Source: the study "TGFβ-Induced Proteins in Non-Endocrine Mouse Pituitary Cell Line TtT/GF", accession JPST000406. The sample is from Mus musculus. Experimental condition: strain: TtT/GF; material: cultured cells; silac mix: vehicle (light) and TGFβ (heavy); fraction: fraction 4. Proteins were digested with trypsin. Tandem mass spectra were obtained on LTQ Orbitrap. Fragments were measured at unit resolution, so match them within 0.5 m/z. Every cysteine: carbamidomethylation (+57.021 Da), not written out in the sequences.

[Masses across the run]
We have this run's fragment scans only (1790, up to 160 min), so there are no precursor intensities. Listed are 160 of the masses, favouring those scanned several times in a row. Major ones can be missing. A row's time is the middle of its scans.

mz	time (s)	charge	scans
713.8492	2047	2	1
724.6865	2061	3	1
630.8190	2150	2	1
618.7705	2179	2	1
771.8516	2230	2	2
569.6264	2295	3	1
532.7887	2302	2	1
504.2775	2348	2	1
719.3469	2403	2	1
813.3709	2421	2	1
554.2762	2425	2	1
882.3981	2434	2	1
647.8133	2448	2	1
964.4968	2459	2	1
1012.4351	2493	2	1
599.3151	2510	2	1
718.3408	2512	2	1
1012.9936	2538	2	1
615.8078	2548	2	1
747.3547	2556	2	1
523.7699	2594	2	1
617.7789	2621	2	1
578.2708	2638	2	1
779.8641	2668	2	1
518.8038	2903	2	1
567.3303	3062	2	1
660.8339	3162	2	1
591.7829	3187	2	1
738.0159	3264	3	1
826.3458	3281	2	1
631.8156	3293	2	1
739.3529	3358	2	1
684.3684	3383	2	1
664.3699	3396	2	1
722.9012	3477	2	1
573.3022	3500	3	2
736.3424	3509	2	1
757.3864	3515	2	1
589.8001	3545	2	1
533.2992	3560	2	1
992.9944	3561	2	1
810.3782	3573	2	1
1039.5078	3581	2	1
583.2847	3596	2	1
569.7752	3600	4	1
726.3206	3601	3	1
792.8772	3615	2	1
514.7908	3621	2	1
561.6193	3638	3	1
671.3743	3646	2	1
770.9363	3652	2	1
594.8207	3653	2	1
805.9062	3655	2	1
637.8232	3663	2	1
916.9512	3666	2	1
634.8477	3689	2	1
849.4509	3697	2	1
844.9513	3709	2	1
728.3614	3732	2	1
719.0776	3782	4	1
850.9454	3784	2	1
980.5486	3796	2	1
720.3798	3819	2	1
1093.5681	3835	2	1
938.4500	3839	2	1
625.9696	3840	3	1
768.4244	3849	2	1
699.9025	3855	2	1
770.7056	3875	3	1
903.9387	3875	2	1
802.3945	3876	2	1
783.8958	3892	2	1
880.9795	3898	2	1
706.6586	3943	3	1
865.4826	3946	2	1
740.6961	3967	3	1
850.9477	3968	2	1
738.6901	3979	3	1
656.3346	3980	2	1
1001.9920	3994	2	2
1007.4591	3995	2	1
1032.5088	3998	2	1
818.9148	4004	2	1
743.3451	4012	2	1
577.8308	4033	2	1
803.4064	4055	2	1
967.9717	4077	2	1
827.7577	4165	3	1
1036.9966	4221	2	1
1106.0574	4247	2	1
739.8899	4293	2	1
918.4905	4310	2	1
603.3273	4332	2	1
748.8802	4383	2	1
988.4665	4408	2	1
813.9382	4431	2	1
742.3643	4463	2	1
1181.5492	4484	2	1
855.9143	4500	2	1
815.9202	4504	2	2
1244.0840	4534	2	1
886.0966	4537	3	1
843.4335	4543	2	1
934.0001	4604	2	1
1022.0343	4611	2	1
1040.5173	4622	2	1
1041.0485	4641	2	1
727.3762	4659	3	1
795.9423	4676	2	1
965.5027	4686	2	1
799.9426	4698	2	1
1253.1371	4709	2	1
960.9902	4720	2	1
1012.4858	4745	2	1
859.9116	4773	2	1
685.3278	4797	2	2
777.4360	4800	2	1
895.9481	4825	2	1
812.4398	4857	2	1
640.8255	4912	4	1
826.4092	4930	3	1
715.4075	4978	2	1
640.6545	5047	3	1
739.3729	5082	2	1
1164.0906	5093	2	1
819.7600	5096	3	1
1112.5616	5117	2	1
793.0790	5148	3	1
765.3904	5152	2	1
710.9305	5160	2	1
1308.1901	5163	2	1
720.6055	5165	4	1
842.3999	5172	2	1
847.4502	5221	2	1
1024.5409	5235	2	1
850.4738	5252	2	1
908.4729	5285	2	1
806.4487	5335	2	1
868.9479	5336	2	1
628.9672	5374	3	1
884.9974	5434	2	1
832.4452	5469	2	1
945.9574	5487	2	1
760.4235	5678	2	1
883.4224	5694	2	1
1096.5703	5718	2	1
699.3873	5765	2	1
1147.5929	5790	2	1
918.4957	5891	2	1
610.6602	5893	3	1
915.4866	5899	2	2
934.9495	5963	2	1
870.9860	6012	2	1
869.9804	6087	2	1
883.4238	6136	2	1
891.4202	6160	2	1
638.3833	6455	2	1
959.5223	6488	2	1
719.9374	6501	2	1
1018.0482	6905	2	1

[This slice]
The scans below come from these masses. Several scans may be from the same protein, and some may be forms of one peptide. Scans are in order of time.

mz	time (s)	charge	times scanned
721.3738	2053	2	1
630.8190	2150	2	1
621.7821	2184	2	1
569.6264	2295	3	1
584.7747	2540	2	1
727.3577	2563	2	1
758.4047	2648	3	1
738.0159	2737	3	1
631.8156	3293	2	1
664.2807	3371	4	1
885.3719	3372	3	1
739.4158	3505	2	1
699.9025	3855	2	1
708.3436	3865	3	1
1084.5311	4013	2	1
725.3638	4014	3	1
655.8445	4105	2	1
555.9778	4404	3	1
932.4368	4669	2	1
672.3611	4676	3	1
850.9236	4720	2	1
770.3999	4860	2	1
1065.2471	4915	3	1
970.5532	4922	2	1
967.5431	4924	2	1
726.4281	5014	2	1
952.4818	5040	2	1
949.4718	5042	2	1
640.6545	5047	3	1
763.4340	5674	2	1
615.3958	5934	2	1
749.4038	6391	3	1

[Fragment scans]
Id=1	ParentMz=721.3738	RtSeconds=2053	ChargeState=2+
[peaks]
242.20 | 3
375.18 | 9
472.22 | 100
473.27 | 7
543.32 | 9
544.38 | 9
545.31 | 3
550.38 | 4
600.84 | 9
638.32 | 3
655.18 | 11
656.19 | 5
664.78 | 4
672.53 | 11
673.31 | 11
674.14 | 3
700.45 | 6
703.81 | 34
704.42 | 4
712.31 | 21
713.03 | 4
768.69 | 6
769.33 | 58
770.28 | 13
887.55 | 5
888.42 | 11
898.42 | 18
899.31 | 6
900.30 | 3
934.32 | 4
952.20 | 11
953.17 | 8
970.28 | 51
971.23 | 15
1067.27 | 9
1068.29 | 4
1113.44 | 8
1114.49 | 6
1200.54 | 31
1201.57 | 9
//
Fragment matches: 375.18 is y3 +PPR(+6.02); 472.22 is y4 +P; 543.32 is y5 +A; 769.33 is y7 +PE; 898.42 is y8 +E; 1113.44 is y10 +SQ; 1200.54 is y11 +S; 600.84 is y11++; 664.78 is y12++ +Q; 242.20 is b2 +LQ; 673.31 is b6; 899.31 is b8 +PE; 970.28 is b9 +A; 655.18 is b6-H2O; 712.31 is p-H2O++; 473.27 is y4 M+1; 674.14 is b6 M+1; 900.30 is b8 M+1; 971.23 is b9 M+1; 1114.49 is y10 M+1; 1201.57 is y11 M+1
Candidates:
1) LQSSQEPEAPPPR(+6.02) (prob. 99%)

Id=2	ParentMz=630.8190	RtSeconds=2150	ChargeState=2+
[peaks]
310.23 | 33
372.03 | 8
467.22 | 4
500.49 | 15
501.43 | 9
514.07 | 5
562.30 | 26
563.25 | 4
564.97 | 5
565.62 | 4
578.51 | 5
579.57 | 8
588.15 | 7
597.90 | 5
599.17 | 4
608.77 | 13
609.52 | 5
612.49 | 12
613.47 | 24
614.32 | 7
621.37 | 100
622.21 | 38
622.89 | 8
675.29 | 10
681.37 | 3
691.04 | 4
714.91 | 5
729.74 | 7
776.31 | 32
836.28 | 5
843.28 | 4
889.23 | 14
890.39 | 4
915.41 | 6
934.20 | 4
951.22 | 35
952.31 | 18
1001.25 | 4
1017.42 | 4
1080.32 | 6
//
Fragment matches: 310.23 is y2 +ER(+6.02); 562.30 is y4 +HD; 675.29 is y5 +L; 776.31 is y6 +T; 889.23 is y7 +L; 1017.42 is y8 +Q; 372.03 is b3 +NEQ; 836.28 is b7; 951.22 is b8 +D; 1080.32 is b9 +E; 467.22 is b4-H2O; 681.37 is b6-H2O; 934.20 is b8-NH3; 621.37 is p-H2O++; 563.25 is y4 M+1; 890.39 is y7 M+1; 952.31 is b8 M+1
Candidates:
1) NEQLTLHDER(+6.02) (prob. 99%)

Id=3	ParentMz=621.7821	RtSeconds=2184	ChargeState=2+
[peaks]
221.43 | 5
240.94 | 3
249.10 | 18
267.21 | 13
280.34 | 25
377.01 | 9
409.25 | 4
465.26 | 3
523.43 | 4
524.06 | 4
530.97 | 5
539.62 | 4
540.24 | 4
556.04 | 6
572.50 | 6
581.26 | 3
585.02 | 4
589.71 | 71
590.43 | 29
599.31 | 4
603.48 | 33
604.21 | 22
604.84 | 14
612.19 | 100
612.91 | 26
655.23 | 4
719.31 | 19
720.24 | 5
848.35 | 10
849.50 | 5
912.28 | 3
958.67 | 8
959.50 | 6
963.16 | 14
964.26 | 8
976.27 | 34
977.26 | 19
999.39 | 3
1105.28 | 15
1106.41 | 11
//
Fragment matches: 280.34 is y2 +VR(+6.02); 409.25 is y3 +E; 556.04 is y4 +M(+15.99); 719.31 is y5 +Y; 848.35 is y6 +E; 976.27 is y7 +Q; 1105.28 is y8 +E; 267.21 is b2 +HE; 524.06 is b4 +QE; 963.16 is b7 +YM(+15.99)E; 249.10 is b2-H2O; 377.01 is b3-H2O; 612.91 is p-H2O++; 720.24 is y5 M+1; 849.50 is y6 M+1; 964.26 is b7 M+1; 977.26 is y7 M+1; 1106.41 is y8 M+1
Candidates:
1) HEQEYM(+15.99)EVR(+6.02) (prob. 99%)

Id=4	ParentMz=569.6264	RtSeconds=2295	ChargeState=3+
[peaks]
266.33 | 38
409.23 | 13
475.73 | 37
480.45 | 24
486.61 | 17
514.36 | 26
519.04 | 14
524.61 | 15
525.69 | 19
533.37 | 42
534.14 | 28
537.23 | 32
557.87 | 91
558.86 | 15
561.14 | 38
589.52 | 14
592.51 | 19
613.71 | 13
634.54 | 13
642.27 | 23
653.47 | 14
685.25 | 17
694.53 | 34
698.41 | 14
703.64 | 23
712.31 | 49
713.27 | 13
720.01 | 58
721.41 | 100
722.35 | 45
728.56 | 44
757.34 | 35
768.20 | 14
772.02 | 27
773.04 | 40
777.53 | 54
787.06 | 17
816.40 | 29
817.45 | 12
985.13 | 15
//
Fragment matches: 266.33 is y2 +IK(+6.02); 653.47 is y5 +EEE; 816.40 is y6 +Y; 475.73 is y7++ +K(+6.02); 533.37 is y8++ +D; 486.61 is y11+++ +QK(+6.02)E; 642.27 is b5; 757.34 is b6 +D; 592.51 is b9++ +K(+6.02)YE; 721.41 is b11++ +EE; 519.04 is b8-H2O++ or b12+++; 817.45 is y6 M+1
Candidates:
1) YSQK(+6.02)EDK(+6.02)YEEEIK(+6.02) (prob. 99%)

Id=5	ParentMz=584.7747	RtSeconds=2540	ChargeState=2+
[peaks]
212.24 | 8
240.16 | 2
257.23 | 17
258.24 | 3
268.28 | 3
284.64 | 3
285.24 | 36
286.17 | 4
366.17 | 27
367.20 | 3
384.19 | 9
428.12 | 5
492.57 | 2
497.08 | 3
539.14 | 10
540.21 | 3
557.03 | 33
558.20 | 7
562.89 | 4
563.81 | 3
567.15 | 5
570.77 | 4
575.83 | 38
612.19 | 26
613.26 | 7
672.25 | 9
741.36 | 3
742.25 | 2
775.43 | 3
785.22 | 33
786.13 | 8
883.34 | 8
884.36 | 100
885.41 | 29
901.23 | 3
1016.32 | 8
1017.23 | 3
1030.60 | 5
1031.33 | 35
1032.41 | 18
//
Fragment matches: 268.28 is y2 +DK(+6.02); 428.12 is y3 +C; 557.03 is y4 +E; 672.25 is y5 +D; 785.22 is y6 +L; 884.36 is y7 +V; 1031.33 is y8 +F; 285.24 is b2 +HF; 384.19 is b3 +V; 497.08 is b4 +L; 612.19 is b5 +D; 741.36 is b6 +E; 901.23 is b7 +C; 1016.32 is b8 +D; 539.14 is y4-H2O; 366.17 is b3-H2O; 883.34 is b7-H2O; 257.23 is a2; 575.83 is p-H2O++; 367.20 is b3-H2O M+1; 558.20 is y4 M+1; 613.26 is b5 M+1; 786.13 is y6 M+1; 885.41 is y7 M+1; 1017.23 is b8 M+1; 1032.41 is y8 M+1
Candidates:
1) HFVLDECDK(+6.02) (prob. 99%)

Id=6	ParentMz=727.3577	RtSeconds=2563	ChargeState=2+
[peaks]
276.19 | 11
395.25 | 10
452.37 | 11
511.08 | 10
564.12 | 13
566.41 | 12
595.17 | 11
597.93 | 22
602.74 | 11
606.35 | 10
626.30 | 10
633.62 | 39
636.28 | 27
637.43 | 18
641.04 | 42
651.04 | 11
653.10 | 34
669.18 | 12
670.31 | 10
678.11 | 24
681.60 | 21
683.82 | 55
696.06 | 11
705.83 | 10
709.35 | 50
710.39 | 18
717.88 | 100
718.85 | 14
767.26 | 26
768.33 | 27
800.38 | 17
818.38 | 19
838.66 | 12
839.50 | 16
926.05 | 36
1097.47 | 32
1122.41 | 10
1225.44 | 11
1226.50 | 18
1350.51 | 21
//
Fragment matches: 395.25 is y3 +IEK(+6.02); 452.37 is y4 +G; 566.41 is y5 +N; 768.33 is y7 +MA; 839.50 is y8 +A; 926.05 is y9 +S; 1097.47 is y11 +GN; 1226.50 is y12 +E; 511.08 is b5-NH3; 669.18 is b7-NH3; 800.38 is b8-NH3; 717.88 is p-H2O++
Candidates:
1) LNEGNSAMANGIEK(+6.02) (prob. 99%)

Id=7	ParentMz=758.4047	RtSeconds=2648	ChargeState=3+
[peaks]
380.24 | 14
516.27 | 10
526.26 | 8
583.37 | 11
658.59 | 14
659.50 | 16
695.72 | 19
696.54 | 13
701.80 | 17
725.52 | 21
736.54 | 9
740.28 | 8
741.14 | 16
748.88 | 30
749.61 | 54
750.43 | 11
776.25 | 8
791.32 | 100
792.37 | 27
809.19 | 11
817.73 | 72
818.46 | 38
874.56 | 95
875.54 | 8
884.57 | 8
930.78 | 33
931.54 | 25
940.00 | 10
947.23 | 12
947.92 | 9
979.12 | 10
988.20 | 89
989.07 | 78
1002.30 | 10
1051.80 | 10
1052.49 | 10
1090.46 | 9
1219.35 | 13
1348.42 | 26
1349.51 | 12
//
Fragment matches: 380.24 is y3 +QAR(+6.02); 791.32 is y7; 749.61 is y13++; 817.73 is y14++ +H; 874.56 is y15++ +L; 930.78 is y16++ +I; 658.59 is y17+++ +L; 1051.80 is y18++ +E; 701.80 is y18+++; 725.52 is y19+++ +A; 526.26 is b5; 776.25 is b7 +LH; 1090.46 is b10 +GQE; 1219.35 is b11 +E; 1348.42 is b12 +E; 947.23 is b17++; 740.28 is y13-H2O++; 1002.30 is b18-H2O++; 583.37 is y15+++ or y10-H2O++; 792.37 is y7 M+1; 1349.51 is b12 M+1
Candidates:
1) VAELILHGQEEEK(+6.02)PAQDQAR(+6.02) (prob. 99%)

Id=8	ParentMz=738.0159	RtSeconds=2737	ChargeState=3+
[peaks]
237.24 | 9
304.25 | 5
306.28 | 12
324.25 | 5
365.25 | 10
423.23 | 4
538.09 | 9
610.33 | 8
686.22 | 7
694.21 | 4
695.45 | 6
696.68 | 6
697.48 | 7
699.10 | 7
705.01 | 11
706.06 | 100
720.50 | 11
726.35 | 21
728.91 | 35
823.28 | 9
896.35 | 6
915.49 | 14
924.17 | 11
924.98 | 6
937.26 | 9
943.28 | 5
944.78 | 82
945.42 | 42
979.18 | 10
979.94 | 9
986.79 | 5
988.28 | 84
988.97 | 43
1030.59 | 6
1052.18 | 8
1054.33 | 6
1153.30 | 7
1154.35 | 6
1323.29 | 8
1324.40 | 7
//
Fragment matches: 365.25 is y3 +PDK(+6.02); 304.25 is y5++ +LE; 823.28 is y7 +SE; 610.33 is y10++ +CHV; 896.35 is y16++; 944.78 is y17++ +P; 988.28 is y18++ +S; 705.01 is y19+++ +H; 237.24 is b2 +VH; 324.25 is b3 +S; 1153.30 is b11; 695.45 is b13++ +HV; 924.17 is b17++; 1030.59 is b19++ +PD; 306.28 is b3-H2O; 686.22 is b13-H2O++; 915.49 is b17-H2O++; 1154.35 is b11 M+1
Candidates:
1) VHSPSGAVEECHVSELEPDK(+6.02) (prob. 90%)

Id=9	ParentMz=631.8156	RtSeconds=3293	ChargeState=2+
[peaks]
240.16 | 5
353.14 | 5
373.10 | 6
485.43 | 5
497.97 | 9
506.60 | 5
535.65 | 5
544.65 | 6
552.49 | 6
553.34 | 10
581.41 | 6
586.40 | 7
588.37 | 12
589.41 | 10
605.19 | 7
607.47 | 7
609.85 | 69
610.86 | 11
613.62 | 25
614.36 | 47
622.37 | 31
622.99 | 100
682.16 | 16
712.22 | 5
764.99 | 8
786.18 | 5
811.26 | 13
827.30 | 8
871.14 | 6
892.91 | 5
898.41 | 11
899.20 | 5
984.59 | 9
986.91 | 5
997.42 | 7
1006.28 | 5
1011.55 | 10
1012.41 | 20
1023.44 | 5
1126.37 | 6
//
Fragment matches: 240.16 is y2 +SK(+6.02); 353.14 is y3 +L; 553.34 is y5 +SL; 811.26 is y7 +EE; 898.41 is y8 +S; 1012.41 is y9 +N; 506.60 is y9++; 1023.44 is b9; 497.97 is y9-H2O++; 1006.28 is b9-NH3; 682.16 is y6 or a6; 622.99 is p-H2O++
Candidates:
1) YSNSEESLLSK(+6.02) (prob. 99%)

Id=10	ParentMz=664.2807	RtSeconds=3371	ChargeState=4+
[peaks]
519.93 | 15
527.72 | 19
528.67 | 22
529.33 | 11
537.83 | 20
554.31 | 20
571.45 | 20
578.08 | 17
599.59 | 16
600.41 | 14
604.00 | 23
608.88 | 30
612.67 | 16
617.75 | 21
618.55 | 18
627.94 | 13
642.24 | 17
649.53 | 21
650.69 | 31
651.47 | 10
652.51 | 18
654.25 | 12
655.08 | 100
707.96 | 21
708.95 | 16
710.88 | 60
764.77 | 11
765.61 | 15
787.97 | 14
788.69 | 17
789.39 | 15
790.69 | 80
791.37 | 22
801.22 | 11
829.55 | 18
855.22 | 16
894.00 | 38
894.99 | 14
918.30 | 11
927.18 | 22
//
Fragment matches: 710.88 is y12++; 790.69 is y13++ +C; 801.22 is b7; 537.83 is b10++ +GSE; 617.75 is b11++ +C; 654.25 is b6-H2O; 608.88 is b11-H2O++
Candidates:
1) GYHANEEGSECVDVNECETGVHR(+6.02) (prob. 90%)

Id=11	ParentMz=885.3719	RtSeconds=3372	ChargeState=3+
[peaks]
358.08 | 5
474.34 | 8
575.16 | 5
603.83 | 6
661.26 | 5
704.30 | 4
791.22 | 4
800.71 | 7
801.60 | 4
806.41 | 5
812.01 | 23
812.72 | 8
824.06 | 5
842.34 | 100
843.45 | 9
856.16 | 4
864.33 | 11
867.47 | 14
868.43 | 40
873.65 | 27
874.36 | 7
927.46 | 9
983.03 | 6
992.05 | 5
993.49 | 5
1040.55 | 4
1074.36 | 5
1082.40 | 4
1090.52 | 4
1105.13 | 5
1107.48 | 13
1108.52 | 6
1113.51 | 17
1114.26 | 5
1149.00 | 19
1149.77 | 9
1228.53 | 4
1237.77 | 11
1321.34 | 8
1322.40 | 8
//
Fragment matches: 474.34 is y4; 575.16 is y5 +T; 704.30 is y6 +E; 864.33 is y7 +C; 993.49 is y8 +E; 1107.48 is y9 +N; 603.83 is y10++ +V; 661.26 is y11++ +D; 992.05 is y17++; 1113.51 is y19++ +NE; 1149.00 is y20++ +A; 812.01 is y21+++ +H; 358.08 is b3 +GYH; 1074.36 is b10; 1040.55 is b18++; 1237.77 is b22++; 1090.52 is y9-NH3; 983.03 is y17-H2O++; 1228.53 is b22-H2O++; 927.46 is y16++ or b9-H2O; 1108.52 is y9 M+1
Candidates:
1) GYHANEEGSECVDVNECETGVHR(+6.02) (prob. 99%)

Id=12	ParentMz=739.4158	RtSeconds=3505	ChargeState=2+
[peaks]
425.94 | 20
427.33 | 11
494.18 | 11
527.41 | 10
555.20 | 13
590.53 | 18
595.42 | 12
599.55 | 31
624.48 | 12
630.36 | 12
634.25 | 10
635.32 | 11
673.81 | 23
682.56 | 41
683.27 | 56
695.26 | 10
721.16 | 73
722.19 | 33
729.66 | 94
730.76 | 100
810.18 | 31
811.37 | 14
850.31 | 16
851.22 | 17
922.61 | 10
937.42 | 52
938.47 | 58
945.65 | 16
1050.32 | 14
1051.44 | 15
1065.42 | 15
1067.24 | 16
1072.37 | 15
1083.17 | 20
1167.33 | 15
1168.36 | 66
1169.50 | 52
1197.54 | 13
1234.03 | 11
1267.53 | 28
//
Fragment matches: 494.18 is y4; 810.18 is y7 +TSQ; 938.47 is y8 +Q; 1067.24 is y9 +E; 1168.36 is y10 +T; 1267.53 is y11 +V; 634.25 is y11++; 683.27 is y12++ +P; 1083.17 is b10; 1050.32 is y9-NH3; 673.81 is y12-H2O++; 1065.42 is b10-H2O; 811.37 is y7 M+1; 1169.50 is y10 M+1
Candidates:
1) IPVTEQTSQVIEK(+6.02) (prob. 99%)

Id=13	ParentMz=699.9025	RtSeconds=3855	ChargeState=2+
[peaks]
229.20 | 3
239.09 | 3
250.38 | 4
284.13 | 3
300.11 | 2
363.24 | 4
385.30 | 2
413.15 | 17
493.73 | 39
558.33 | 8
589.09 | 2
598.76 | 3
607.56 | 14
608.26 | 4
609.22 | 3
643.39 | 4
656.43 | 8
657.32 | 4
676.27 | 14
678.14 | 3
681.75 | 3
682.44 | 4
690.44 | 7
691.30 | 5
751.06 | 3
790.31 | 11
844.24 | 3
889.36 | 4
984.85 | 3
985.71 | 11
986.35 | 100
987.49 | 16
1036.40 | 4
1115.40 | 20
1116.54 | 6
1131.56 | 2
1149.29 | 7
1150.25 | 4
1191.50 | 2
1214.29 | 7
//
Fragment matches: 363.24 is y3 +LPK(+6.02); 676.27 is y6 +PSE; 790.31 is y7 +N; 986.35 is y9 +PV; 493.73 is y9++; 1115.40 is y10 +E; 558.33 is y10++; 607.56 is y11++ +V; 643.39 is y12++ +A; 284.13 is b3 +IAV; 413.15 is b4 +E; 1036.40 is b10; 1131.56 is b11-H2O; 987.49 is y9 M+1; 1116.54 is y10 M+1
Candidates:
1) IAVEPVNPSELPK(+6.02) (prob. 99%)

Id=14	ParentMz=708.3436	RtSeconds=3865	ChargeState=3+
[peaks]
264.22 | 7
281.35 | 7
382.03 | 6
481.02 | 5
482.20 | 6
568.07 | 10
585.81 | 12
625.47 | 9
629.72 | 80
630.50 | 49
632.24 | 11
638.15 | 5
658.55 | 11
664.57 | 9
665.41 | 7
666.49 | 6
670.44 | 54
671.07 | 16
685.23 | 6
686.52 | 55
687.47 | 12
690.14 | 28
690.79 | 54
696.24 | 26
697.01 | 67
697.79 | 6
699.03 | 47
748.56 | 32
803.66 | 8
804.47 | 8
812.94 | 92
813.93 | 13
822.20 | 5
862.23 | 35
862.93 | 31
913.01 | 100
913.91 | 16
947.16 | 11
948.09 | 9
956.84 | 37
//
Fragment matches: 822.20 is y7; 568.07 is y10++ +LAQ; 625.47 is y11++ +D; 699.03 is y12++ +F; 748.56 is y13++ +V; 812.94 is y14++ +E; 862.23 is y15++ +V; 913.01 is y16++ +T; 956.84 is y17++ +S; 638.15 is y17+++; 670.44 is y18+++ +P; 382.03 is b4-H2O; 482.20 is b5-NH3
Candidates:
1) NPSTVEVFDLAQSNSEHSR(+6.02) (prob. 99%)

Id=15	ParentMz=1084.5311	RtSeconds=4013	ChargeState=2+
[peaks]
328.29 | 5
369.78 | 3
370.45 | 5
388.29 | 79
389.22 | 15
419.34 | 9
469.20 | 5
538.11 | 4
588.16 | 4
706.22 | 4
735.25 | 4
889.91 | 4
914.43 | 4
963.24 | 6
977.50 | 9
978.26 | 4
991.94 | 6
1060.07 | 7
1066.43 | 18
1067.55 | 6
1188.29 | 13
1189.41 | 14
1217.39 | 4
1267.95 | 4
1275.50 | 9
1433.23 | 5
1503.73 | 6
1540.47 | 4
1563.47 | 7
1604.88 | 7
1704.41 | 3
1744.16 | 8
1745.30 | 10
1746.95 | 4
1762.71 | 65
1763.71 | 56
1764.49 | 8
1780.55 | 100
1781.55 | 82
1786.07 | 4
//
Fragment matches: 388.29 is y4; 588.16 is y6 +TV; 735.25 is y7 +F; 1188.29 is y11; 1275.50 is y12 +S; 1503.73 is y15 +GGN; 1604.88 is y16 +T; 977.50 is y19++ +YGE; 1780.55 is b17; 469.20 is y5-H2O; 963.24 is b10-NH3; 1563.47 is b15-NH3; 1762.71 is b17-H2O; 389.22 is y4 M+1; 1763.71 is b17-H2O M+1; 1781.55 is b17 M+1
Candidates:
1) ITYGETGGNSPVQEFTVPGSK (prob. 90%)

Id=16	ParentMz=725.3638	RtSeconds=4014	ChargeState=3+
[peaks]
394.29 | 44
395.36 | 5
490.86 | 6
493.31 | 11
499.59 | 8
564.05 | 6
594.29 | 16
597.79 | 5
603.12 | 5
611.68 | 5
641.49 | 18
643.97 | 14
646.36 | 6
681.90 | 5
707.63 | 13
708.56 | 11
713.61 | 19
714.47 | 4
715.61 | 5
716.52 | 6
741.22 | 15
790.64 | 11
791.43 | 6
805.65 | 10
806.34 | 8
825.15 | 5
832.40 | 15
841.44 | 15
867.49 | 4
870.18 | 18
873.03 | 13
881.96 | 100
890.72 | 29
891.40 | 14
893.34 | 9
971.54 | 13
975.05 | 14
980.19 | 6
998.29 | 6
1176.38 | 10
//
Relative to scan 15, this peptide measures about 6.02 Da heavier. Shifted by that mass: scan 15's y4 to 394.29, y6 to 594.29, y7 to 741.22.
Fragment matches: 394.29 is y4; 493.31 is y5 +V; 594.29 is y6 +T; 741.22 is y7 +F; 998.29 is y9 +QE; 499.59 is y9++; 597.79 is y11++ +PV; 641.49 is y12++ +S; 805.65 is y16++; 564.05 is b5; 893.34 is b9; 1176.38 is b12 +SPV; 790.64 is b15++ +QEF; 841.44 is b16++ +T; 890.72 is b17++ +V; 971.54 is y19-H2O++; 643.97 is b13-H2O++; 832.40 is b16-H2O++; 881.96 is b17-H2O++; 870.18 is y8 or y17++; 395.36 is y4 M+1
Candidates:
1) ITYGETGGNSPVQEFTVPGSK(+6.02) (prob. 90%)

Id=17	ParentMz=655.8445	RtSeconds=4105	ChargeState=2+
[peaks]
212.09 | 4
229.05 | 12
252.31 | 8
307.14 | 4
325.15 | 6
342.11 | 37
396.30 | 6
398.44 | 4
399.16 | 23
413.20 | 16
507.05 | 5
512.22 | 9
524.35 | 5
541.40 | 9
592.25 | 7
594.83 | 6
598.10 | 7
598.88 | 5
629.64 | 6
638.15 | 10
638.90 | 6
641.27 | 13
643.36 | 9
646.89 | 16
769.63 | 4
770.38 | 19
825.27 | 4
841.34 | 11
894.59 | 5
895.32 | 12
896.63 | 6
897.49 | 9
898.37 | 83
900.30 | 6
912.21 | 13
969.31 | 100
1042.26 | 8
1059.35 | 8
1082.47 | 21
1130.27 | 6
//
Fragment matches: 252.31 is y2 +AR(+6.02); 399.16 is y3 +F; 512.22 is y4 +L; 641.27 is y5 +E; 770.38 is y6 +E; 841.34 is y7 +A; 898.37 is y8 +G; 969.31 is y9 +A; 1082.47 is y10 +L; 229.05 is b2 +NN; 342.11 is b3 +L; 413.20 is b4 +A; 912.21 is b9; 1059.35 is b10 +F; 1130.27 is b11 +A; 212.09 is b2-NH3; 325.15 is b3-NH3; 524.35 is b6-NH3; 895.32 is b9-NH3; 1042.26 is b10-NH3; 646.89 is p-H2O++
Candidates:
1) NNLAGAEELFAR(+6.02) (prob. 99%)

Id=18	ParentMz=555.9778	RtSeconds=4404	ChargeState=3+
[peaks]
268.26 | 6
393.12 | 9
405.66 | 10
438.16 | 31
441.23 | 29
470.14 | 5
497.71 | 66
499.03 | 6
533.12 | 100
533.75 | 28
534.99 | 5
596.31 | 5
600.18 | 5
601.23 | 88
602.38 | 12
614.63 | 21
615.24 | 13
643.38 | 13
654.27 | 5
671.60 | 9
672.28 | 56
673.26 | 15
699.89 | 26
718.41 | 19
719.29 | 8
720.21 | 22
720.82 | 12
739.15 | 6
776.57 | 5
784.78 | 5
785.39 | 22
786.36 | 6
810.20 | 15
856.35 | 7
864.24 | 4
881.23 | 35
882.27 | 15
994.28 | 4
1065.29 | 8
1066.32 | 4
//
Fragment matches: 438.16 is y4; 881.23 is y8; 994.28 is y9 +L; 497.71 is y9++; 672.28 is b6; 785.39 is b7 +L; 393.12 is b7++; 614.63 is b11++; 441.23 is y8++ or b8-H2O++; 673.26 is b6 M+1; 786.36 is b7 M+1; 882.27 is y8 M+1
Candidates:
1) RSEVVTLNVTEPPPK (prob. 60%)
2) other (prob. 40%)

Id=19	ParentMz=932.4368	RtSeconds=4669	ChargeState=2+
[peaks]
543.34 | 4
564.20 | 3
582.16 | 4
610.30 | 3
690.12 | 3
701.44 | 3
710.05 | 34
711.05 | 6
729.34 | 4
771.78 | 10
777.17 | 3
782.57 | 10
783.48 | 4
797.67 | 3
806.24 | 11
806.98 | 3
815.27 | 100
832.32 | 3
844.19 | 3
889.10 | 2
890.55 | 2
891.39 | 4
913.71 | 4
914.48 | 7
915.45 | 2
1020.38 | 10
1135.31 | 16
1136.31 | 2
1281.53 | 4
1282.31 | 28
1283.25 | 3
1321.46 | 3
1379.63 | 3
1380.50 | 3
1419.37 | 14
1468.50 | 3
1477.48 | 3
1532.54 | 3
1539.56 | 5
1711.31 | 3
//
Fragment matches: 543.34 is y5; 690.12 is y6 +F; 777.17 is y7 +S; 891.39 is y8 +N; 1020.38 is y9 +E; 1135.31 is y10 +D; 1282.31 is y11 +F; 1419.37 is y12 +H; 710.05 is y12++; 1532.54 is y13 +L; 815.27 is y14++ +P; 582.16 is b5; 729.34 is b6 +F; 844.19 is b7 +D; 1321.46 is b11; 1468.50 is b12 +F; 1539.56 is b13 +A; 806.24 is y14-H2O++; 564.20 is b5-H2O; 1136.31 is y10 M+1; 1283.25 is y11 M+1
Candidates:
1) SFPLHFDENSFFAGDK(+6.02) (prob. 99%)

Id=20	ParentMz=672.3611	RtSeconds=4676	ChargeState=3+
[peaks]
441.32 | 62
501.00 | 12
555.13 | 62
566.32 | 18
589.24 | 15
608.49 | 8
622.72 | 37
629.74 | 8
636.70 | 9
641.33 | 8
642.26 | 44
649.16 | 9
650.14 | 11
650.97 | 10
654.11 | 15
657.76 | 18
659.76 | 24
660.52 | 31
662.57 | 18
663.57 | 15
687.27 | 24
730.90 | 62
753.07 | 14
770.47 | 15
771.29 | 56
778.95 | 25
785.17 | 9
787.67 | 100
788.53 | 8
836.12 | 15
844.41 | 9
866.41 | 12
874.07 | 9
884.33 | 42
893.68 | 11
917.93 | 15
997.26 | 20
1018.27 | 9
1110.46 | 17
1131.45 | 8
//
Fragment matches: 441.32 is y3 +PYR(+6.02); 555.13 is y4 +N; 642.26 is y5 +S; 771.29 is y6 +E; 884.33 is y7 +L; 770.47 is y13++; 589.24 is b5; 1131.45 is b10; 566.32 is b10++; 622.72 is b11++ +L; 687.27 is b12++ +E; 730.90 is b13++ +S; 787.67 is b14++ +N; 917.93 is b16++ +PY; 866.41 is y7-H2O; 778.95 is b14-H2O++
Candidates:
1) K(+6.02)DPELWGSVLLESNPYR(+6.02) (prob. 99%)

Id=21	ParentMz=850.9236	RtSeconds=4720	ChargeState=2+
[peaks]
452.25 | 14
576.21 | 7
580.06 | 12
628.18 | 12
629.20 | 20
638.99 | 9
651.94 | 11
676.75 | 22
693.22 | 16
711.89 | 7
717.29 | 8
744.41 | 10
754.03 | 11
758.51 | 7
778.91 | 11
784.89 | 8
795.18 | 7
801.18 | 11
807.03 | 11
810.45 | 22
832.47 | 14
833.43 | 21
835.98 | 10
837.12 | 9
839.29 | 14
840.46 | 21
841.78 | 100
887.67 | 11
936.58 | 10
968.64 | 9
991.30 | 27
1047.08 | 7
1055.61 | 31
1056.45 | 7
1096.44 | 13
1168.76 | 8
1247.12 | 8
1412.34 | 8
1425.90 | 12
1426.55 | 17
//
Fragment matches: 452.25 is y4; 580.06 is y5 +Q; 693.22 is y6 +L; 840.46 is y7 +F; 968.64 is y8 +Q; 1055.61 is y9 +S; 1168.76 is y10 +I; 1425.90 is y12 +EQ; 628.18 is b5-H2O; 629.20 is b5-NH3; 991.30 is b8-NH3; 841.78 is p-H2O++; 1056.45 is y9 M+1
Candidates:
1) QM(+15.99)EQISQFLQAAER(+6.02) (prob. 99%)

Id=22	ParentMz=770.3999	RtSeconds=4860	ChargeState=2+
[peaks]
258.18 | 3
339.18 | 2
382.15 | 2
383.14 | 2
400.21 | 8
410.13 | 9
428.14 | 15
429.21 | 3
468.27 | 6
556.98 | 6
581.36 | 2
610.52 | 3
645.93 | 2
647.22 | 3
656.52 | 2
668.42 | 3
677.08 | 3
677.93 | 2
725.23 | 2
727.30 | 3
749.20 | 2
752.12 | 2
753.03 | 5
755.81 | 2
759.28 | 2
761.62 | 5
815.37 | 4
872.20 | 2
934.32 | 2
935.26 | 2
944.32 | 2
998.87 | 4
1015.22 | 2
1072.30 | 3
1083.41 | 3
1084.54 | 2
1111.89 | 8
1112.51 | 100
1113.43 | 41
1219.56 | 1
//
Fragment matches: 468.27 is y3 +WTR(+6.02); 581.36 is y4 +I; 668.42 is y5 +S; 815.37 is y6 +F; 1112.51 is y9 +PAE; 556.98 is y9++; 258.18 is b3 +GEA; 428.14 is b5 +GI; 725.23 is b8 +PAE; 1072.30 is b11 +FSI; 410.13 is b5-H2O; 400.21 is a5; 429.21 is b5 M+1; 1113.43 is y9 M+1
Candidates:
1) GEAGIPAEFSIWTR(+6.02) (prob. 99%)

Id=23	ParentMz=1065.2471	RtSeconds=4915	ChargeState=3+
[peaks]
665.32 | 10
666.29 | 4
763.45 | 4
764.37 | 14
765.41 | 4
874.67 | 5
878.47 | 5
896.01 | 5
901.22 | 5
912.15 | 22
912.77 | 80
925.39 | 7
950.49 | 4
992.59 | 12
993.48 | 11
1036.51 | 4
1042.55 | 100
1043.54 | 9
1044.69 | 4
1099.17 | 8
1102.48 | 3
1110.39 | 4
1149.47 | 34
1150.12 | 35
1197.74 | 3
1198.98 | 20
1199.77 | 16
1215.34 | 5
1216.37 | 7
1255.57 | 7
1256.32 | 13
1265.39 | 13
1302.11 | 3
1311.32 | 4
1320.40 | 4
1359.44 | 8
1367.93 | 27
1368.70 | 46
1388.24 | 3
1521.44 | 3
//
Fragment matches: 665.32 is y6; 764.37 is y7 +V; 992.59 is y9 +LD; 763.45 is y14++; 925.39 is y17++ +PNL; 1042.55 is y19++ +PH; 1099.17 is y20++ +L; 1150.12 is y21++ +T; 1198.98 is y22++ +V; 1255.57 is y23++ +L; 1368.70 is y25++ +PQ; 912.77 is y25+++; 1110.39 is b10; 1265.39 is b23++; 1521.44 is b28++; 878.47 is b8-H2O; 765.41 is y7 M+1
Candidates:
1) TDELPQLVTLPHPNLHGPEILDVPSTVQK(+6.02) (prob. 99%)

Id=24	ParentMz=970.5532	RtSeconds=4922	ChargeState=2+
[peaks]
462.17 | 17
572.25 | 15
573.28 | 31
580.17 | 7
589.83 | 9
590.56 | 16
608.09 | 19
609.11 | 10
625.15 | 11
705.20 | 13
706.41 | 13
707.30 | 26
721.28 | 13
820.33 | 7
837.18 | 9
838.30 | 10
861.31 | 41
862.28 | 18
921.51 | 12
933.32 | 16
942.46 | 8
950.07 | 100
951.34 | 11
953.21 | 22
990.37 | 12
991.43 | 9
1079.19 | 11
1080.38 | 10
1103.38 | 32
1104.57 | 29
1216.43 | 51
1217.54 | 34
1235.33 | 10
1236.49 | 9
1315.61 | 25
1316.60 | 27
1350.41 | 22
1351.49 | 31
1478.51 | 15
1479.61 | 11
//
Fragment matches: 462.17 is y4; 705.20 is y6 +DQ; 861.31 is y8 +GV; 990.37 is y9 +E; 1103.38 is y10 +I; 1216.43 is y11 +L; 1315.61 is y12 +V; 625.15 is b6; 837.18 is b8 +VL; 1235.33 is b12; 1350.41 is b13 +D; 1478.51 is b14 +Q; 572.25 is y5-H2O; 608.09 is b6-NH3; 820.33 is b8-NH3; 933.32 is b9-NH3; 609.11 is b6-NH3 M+1; 862.28 is y8 M+1; 991.43 is y9 M+1; 1217.54 is y11 M+1; 1236.49 is b12 M+1; 1479.61 is b14 M+1
Candidates:
1) VPAGNWVLIEGVDQPIVK(+6.02) (prob. 99%)

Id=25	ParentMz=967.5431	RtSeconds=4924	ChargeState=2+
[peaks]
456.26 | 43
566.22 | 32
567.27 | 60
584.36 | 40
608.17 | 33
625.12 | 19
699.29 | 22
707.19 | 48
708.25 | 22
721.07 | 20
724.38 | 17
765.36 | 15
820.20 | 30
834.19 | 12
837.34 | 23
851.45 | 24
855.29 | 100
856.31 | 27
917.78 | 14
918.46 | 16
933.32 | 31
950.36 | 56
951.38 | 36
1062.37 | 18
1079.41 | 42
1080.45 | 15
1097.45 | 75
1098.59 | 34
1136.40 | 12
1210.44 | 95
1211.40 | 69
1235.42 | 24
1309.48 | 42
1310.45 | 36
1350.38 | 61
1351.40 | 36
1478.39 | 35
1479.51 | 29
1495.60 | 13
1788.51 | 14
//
Relative to scan 24, this peptide measures about 6.02 Da lighter. Shared peaks include scan 24's b6, b8, b12, b13 and b14. Moved by the same mass: that scan's y4 to 456.26, y6 to 699.29, y8 to 855.29, y10 to 1097.45, y11 to 1210.44.
Fragment matches: 456.26 is y4; 584.36 is y5 +Q; 699.29 is y6 +D; 855.29 is y8 +GV; 1097.45 is y10 +IE; 1210.44 is y11 +L; 1309.48 is y12 +V; 1495.60 is y13 +W; 834.19 is y15++ +GN; 918.46 is y17++ +PA; 625.12 is b6; 724.38 is b7 +V; 837.34 is b8 +L; 950.36 is b9 +I; 1079.41 is b10 +E; 1136.40 is b11 +G; 1235.42 is b12 +V; 1350.38 is b13 +D; 1478.39 is b14 +Q; 566.22 is y5-H2O; 608.17 is b6-NH3; 707.19 is b7-NH3; 820.20 is b8-NH3; 933.32 is b9-NH3; 1062.37 is b10-NH3; 708.25 is b7-NH3 M+1; 856.31 is y8 M+1; 951.38 is b9 M+1; 1080.45 is b10 M+1; 1098.59 is y10 M+1; 1211.40 is y11 M+1; 1310.45 is y12 M+1; 1351.40 is b13 M+1; 1479.51 is b14 M+1
Candidates:
1) VPAGNWVLIEGVDQPIVK (prob. 99%)

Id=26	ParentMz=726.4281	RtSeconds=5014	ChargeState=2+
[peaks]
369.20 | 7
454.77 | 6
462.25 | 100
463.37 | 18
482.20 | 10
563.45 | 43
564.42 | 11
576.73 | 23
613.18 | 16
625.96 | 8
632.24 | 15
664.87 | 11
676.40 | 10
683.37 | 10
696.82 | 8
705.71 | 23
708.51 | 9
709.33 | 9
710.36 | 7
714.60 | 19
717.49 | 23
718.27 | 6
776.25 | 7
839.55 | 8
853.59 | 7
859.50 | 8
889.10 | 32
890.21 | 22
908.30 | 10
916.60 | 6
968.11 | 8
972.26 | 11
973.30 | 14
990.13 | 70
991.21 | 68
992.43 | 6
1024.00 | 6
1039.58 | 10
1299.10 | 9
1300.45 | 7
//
Fragment matches: 462.25 is y4; 563.45 is y5 +T; 676.40 is y6 +L; 839.55 is y7 +Y; 1039.58 is y9 +AE; 613.18 is b6; 776.25 is b7 +Y; 889.10 is b8 +L; 717.49 is p-H2O++; 463.37 is y4 M+1; 564.42 is y5 M+1; 890.21 is b8 M+1
Candidates:
1) ALEVAEYLTPVLK(+6.02) (prob. 99%)

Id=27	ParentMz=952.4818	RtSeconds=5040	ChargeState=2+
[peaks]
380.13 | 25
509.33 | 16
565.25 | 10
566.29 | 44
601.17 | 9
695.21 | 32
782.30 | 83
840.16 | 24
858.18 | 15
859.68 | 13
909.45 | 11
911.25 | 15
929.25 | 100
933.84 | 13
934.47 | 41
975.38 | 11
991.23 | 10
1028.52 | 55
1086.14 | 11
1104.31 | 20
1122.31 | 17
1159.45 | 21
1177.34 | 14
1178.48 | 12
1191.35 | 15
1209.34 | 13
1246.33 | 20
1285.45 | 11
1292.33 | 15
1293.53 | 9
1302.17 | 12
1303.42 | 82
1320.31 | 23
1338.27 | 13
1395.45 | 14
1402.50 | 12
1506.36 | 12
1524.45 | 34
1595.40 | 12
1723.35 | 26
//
Fragment matches: 380.13 is y3 +AQR(+6.02); 509.33 is y4 +E; 566.29 is y5 +G; 695.21 is y6 +E; 782.30 is y7 +S; 929.25 is y8 +F; 1028.52 is y9 +V; 1159.45 is y10 +M; 1246.33 is y11 +S; 1303.42 is y12 +G; 1402.50 is y13 +V; 601.17 is b6; 975.38 is b10; 1122.31 is b11 +F; 1209.34 is b12 +S; 1338.27 is b13 +E; 1395.45 is b14 +G; 1524.45 is b15 +E; 1595.40 is b16 +A; 911.25 is y8-H2O; 1285.45 is y12-H2O; 858.18 is b9-H2O; 1104.31 is b11-H2O; 1191.35 is b12-H2O
Candidates:
1) TLVSTVGSMVFSEGEAQR(+6.02) (prob. 99%)

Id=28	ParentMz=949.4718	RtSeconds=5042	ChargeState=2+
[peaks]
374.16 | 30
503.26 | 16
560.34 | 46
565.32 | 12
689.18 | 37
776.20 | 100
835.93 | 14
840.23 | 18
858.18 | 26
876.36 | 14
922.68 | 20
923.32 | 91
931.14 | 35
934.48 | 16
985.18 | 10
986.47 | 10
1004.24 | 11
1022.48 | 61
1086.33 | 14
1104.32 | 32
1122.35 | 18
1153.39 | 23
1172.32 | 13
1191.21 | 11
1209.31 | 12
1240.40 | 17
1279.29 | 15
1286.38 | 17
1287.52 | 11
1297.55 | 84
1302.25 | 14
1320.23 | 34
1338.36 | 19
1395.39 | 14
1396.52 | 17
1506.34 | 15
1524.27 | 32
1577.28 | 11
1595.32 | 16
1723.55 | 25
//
Compared with scan 27, this peptide measures about 6.02 Da lighter. Shared peaks include that scan's b11, b12, b13 and b14. Shifted by that mass: scan 27's y3 to 374.16, y4 to 503.26, y5 to 560.34, y6 to 689.18, y7 to 776.20.
Fragment matches: 374.16 is y3 +AQR; 503.26 is y4 +E; 560.34 is y5 +G; 689.18 is y6 +E; 776.20 is y7 +S; 923.32 is y8 +F; 1022.48 is y9 +V; 1153.39 is y10 +M; 1240.40 is y11 +S; 1297.55 is y12 +G; 1396.52 is y13 +V; 876.36 is b9; 1122.35 is b11 +VF; 1209.31 is b12 +S; 1338.36 is b13 +E; 1395.39 is b14 +G; 1723.55 is b17 +EAQ; 1004.24 is y9-H2O; 1279.29 is y12-H2O; 858.18 is b9-H2O; 1104.32 is b11-H2O
Candidates:
1) TLVSTVGSMVFSEGEAQR (prob. 99%)

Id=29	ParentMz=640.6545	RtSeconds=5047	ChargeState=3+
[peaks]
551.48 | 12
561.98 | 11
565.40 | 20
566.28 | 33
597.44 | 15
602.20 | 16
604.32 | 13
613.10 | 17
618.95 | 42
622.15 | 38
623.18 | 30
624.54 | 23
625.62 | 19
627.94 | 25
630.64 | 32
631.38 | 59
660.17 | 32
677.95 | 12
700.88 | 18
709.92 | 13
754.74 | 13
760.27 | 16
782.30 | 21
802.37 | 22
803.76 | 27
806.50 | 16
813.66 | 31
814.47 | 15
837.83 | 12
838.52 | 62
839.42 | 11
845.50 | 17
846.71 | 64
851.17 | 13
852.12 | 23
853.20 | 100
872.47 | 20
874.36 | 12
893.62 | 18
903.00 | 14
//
Fragment matches: 566.28 is y5; 782.30 is y7 +SE; 660.17 is y12++; 709.92 is y13++ +V; 760.27 is y14++ +T; 853.20 is y16++ +VS; 677.95 is b13++; 806.50 is b16++ +GEA
Candidates:
1) TLVSTVGSM(+15.99)VFSEGEAQR(+6.02) (prob. 80%)
2) other (prob. 20%)

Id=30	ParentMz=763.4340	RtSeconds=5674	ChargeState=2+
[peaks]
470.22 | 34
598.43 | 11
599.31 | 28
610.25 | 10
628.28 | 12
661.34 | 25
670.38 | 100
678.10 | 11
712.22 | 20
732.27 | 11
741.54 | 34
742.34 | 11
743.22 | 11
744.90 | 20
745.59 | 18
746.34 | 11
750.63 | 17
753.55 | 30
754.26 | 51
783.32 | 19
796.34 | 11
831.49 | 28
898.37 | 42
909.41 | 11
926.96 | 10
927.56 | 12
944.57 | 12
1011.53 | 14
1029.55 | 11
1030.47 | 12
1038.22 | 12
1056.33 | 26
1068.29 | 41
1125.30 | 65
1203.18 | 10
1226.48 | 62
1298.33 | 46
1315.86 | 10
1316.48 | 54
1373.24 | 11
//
Fragment matches: 470.22 is y4; 599.31 is y5 +E; 712.22 is y6 +L; 783.32 is y7 +A; 898.37 is y8 +D; 1011.53 is y9 +L; 1068.29 is y10 +G; 1125.30 is y11 +G; 1226.48 is y12 +T; 670.38 is y13++ +L; 628.28 is b7; 743.22 is b8 +D; 927.56 is b10 +AL; 1056.33 is b11 +E; 1316.48 is b13 +FI; 610.25 is b7-H2O; 796.34 is b9-H2O; 909.41 is b10-H2O; 754.26 is p-H2O++
Candidates:
1) SVLTGGLDALEFIGK(+6.02) (prob. 99%)

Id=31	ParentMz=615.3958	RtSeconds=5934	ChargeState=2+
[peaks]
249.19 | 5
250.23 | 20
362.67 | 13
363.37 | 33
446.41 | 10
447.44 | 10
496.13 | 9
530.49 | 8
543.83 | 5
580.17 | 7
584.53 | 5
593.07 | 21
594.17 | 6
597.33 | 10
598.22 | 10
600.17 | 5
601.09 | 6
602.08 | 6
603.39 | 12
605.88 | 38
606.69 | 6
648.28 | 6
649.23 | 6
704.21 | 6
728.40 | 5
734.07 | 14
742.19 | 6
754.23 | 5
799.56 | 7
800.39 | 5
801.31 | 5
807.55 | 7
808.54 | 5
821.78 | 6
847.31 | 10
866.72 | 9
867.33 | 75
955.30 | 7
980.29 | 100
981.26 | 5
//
Fragment matches: 250.23 is y2 +PK(+6.02); 363.37 is y3 +L; 734.07 is y6 +EEL; 847.31 is y7 +L; 530.49 is y9++ +VL; 496.13 is b5; 754.23 is b7 +EE; 867.33 is b8 +L; 980.29 is b9 +L; 981.26 is b9 M+1
Candidates:
1) GIVLLEELLPK(+6.02) (prob. 99%)

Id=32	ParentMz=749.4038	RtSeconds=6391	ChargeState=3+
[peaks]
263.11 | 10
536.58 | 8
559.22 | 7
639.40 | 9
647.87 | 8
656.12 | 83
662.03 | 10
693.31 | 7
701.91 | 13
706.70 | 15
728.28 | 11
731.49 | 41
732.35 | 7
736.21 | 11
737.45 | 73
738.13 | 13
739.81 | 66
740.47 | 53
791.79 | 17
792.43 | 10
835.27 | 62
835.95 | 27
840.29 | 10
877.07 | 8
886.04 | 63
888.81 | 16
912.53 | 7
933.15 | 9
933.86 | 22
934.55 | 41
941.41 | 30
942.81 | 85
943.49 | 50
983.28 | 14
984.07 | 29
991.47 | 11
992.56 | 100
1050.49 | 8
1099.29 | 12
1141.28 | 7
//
Fragment matches: 693.31 is y6; 706.70 is y12++; 791.79 is y14++ +AV; 835.27 is y15++ +S; 886.04 is y16++ +T; 942.81 is y17++ +N; 992.56 is y18++ +V; 1050.49 is y19++ +D; 263.11 is b2 +FD; 877.07 is y16-H2O++; 559.22 is b5-H2O
Candidates:
1) FDVNTSAVQVLIEHIGNLDR(+6.02) (prob. 90%)

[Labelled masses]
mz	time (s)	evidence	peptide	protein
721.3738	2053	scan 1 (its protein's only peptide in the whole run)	LQSSQEPEAPPPR(+6.02)	Maged2 (rests on one peptide)
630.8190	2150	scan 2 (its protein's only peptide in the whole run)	NEQLTLHDER(+6.02)	Ltv1 (rests on one peptide)
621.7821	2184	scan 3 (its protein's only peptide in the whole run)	HEQEYM(+15.99)EVR(+6.02)	Tmed2 (rests on one peptide)
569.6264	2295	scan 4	YSQK(+6.02)EDK(+6.02)YEEEIK(+6.02)	Tpm1 (or a close relative)
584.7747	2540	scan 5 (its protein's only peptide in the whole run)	HFVLDECDK(+6.02)	Ddx39a (rests on one peptide)
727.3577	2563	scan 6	LNEGNSAMANGIEK(+6.02)	Septin9
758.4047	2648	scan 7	VAELILHGQEEEK(+6.02)PAQDQAR(+6.02)	Fam114a1
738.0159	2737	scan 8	VHSPSGAVEECHVSELEPDK(+6.02)	Flnb
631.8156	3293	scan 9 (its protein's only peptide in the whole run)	YSNSEESLLSK(+6.02)	Pi4ka (rests on one peptide)
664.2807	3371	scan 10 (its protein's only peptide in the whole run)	GYHANEEGSECVDVNECETGVHR(+6.02)	Fbln2 (rests on one peptide)
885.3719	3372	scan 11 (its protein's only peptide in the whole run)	GYHANEEGSECVDVNECETGVHR(+6.02)	Fbln2 (rests on one peptide)
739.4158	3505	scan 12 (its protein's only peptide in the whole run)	IPVTEQTSQVIEK(+6.02)	Lnpk (rests on one peptide)
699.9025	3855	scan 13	IAVEPVNPSELPK(+6.02)	Eftud2
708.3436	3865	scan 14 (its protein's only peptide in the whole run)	NPSTVEVFDLAQSNSEHSR(+6.02)	Pfas (rests on one peptide)
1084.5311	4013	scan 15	ITYGETGGNSPVQEFTVPGSK	Fn1
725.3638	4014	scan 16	ITYGETGGNSPVQEFTVPGSK(+6.02)	Fn1
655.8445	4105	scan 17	NNLAGAEELFAR(+6.02)	Cltc
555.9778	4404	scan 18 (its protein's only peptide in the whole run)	RSEVVTLNVTEPPPK (uncertain)	Fcrl2, if the peptide is right (rests on one peptide)
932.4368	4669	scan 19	SFPLHFDENSFFAGDK(+6.02)	Ero1a
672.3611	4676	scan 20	K(+6.02)DPELWGSVLLESNPYR(+6.02)	Cltc
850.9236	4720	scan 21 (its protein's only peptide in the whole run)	QM(+15.99)EQISQFLQAAER(+6.02)	Tagln2 (rests on one peptide)
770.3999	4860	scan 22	GEAGIPAEFSIWTR(+6.02)	Flnb
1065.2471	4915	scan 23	TDELPQLVTLPHPNLHGPEILDVPSTVQK(+6.02)	Fn1
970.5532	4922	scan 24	VPAGNWVLIEGVDQPIVK(+6.02)	Eftud2
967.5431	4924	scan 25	VPAGNWVLIEGVDQPIVK	Eftud2
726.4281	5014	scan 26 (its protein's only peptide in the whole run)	ALEVAEYLTPVLK(+6.02)	Atg3 (rests on one peptide)
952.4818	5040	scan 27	TLVSTVGSMVFSEGEAQR(+6.02)	Rrbp1
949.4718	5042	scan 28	TLVSTVGSMVFSEGEAQR	Rrbp1
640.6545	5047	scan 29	TLVSTVGSM(+15.99)VFSEGEAQR(+6.02) (uncertain)	Rrbp1, if the peptide is right
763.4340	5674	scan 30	SVLTGGLDALEFIGK(+6.02)	Fam114a1
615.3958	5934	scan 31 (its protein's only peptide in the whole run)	GIVLLEELLPK(+6.02)	Fis1 (rests on one peptide)
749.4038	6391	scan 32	FDVNTSAVQVLIEHIGNLDR(+6.02)	Cltc

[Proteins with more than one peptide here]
- Scans 7 and 30: 2 peptides of Protein Noxp20 (Fam114a1, Q9D281). These scans cover residues 223-237 and 466-485 of its 569 residues.
- Scans 8 and 22: 2 peptides of Filamin-B (Flnb, Q80X90). These scans cover residues 2206-2219 and 2323-2342 of its 2602 residues.
- Scans 13, 24 and 25: 2 peptides of 116 kDa U5 small nuclear ribonucleoprotein component (Eftud2, O08810). These scans cover residues 543-560 and 589-601 of its 971 residues.
- Scans 15, 16 and 23: 2 peptides of Fibronectin (Fn1, P11276). These scans cover residues 1570-1590 and 2081-2109 of its 2477 residues.
- Scans 17, 20 and 32: 3 peptides of Clathrin heavy chain 1 (Cltc, Q68FD5). These scans cover residues 355-366, 951-967 and 1075-1094 of its 1675 residues.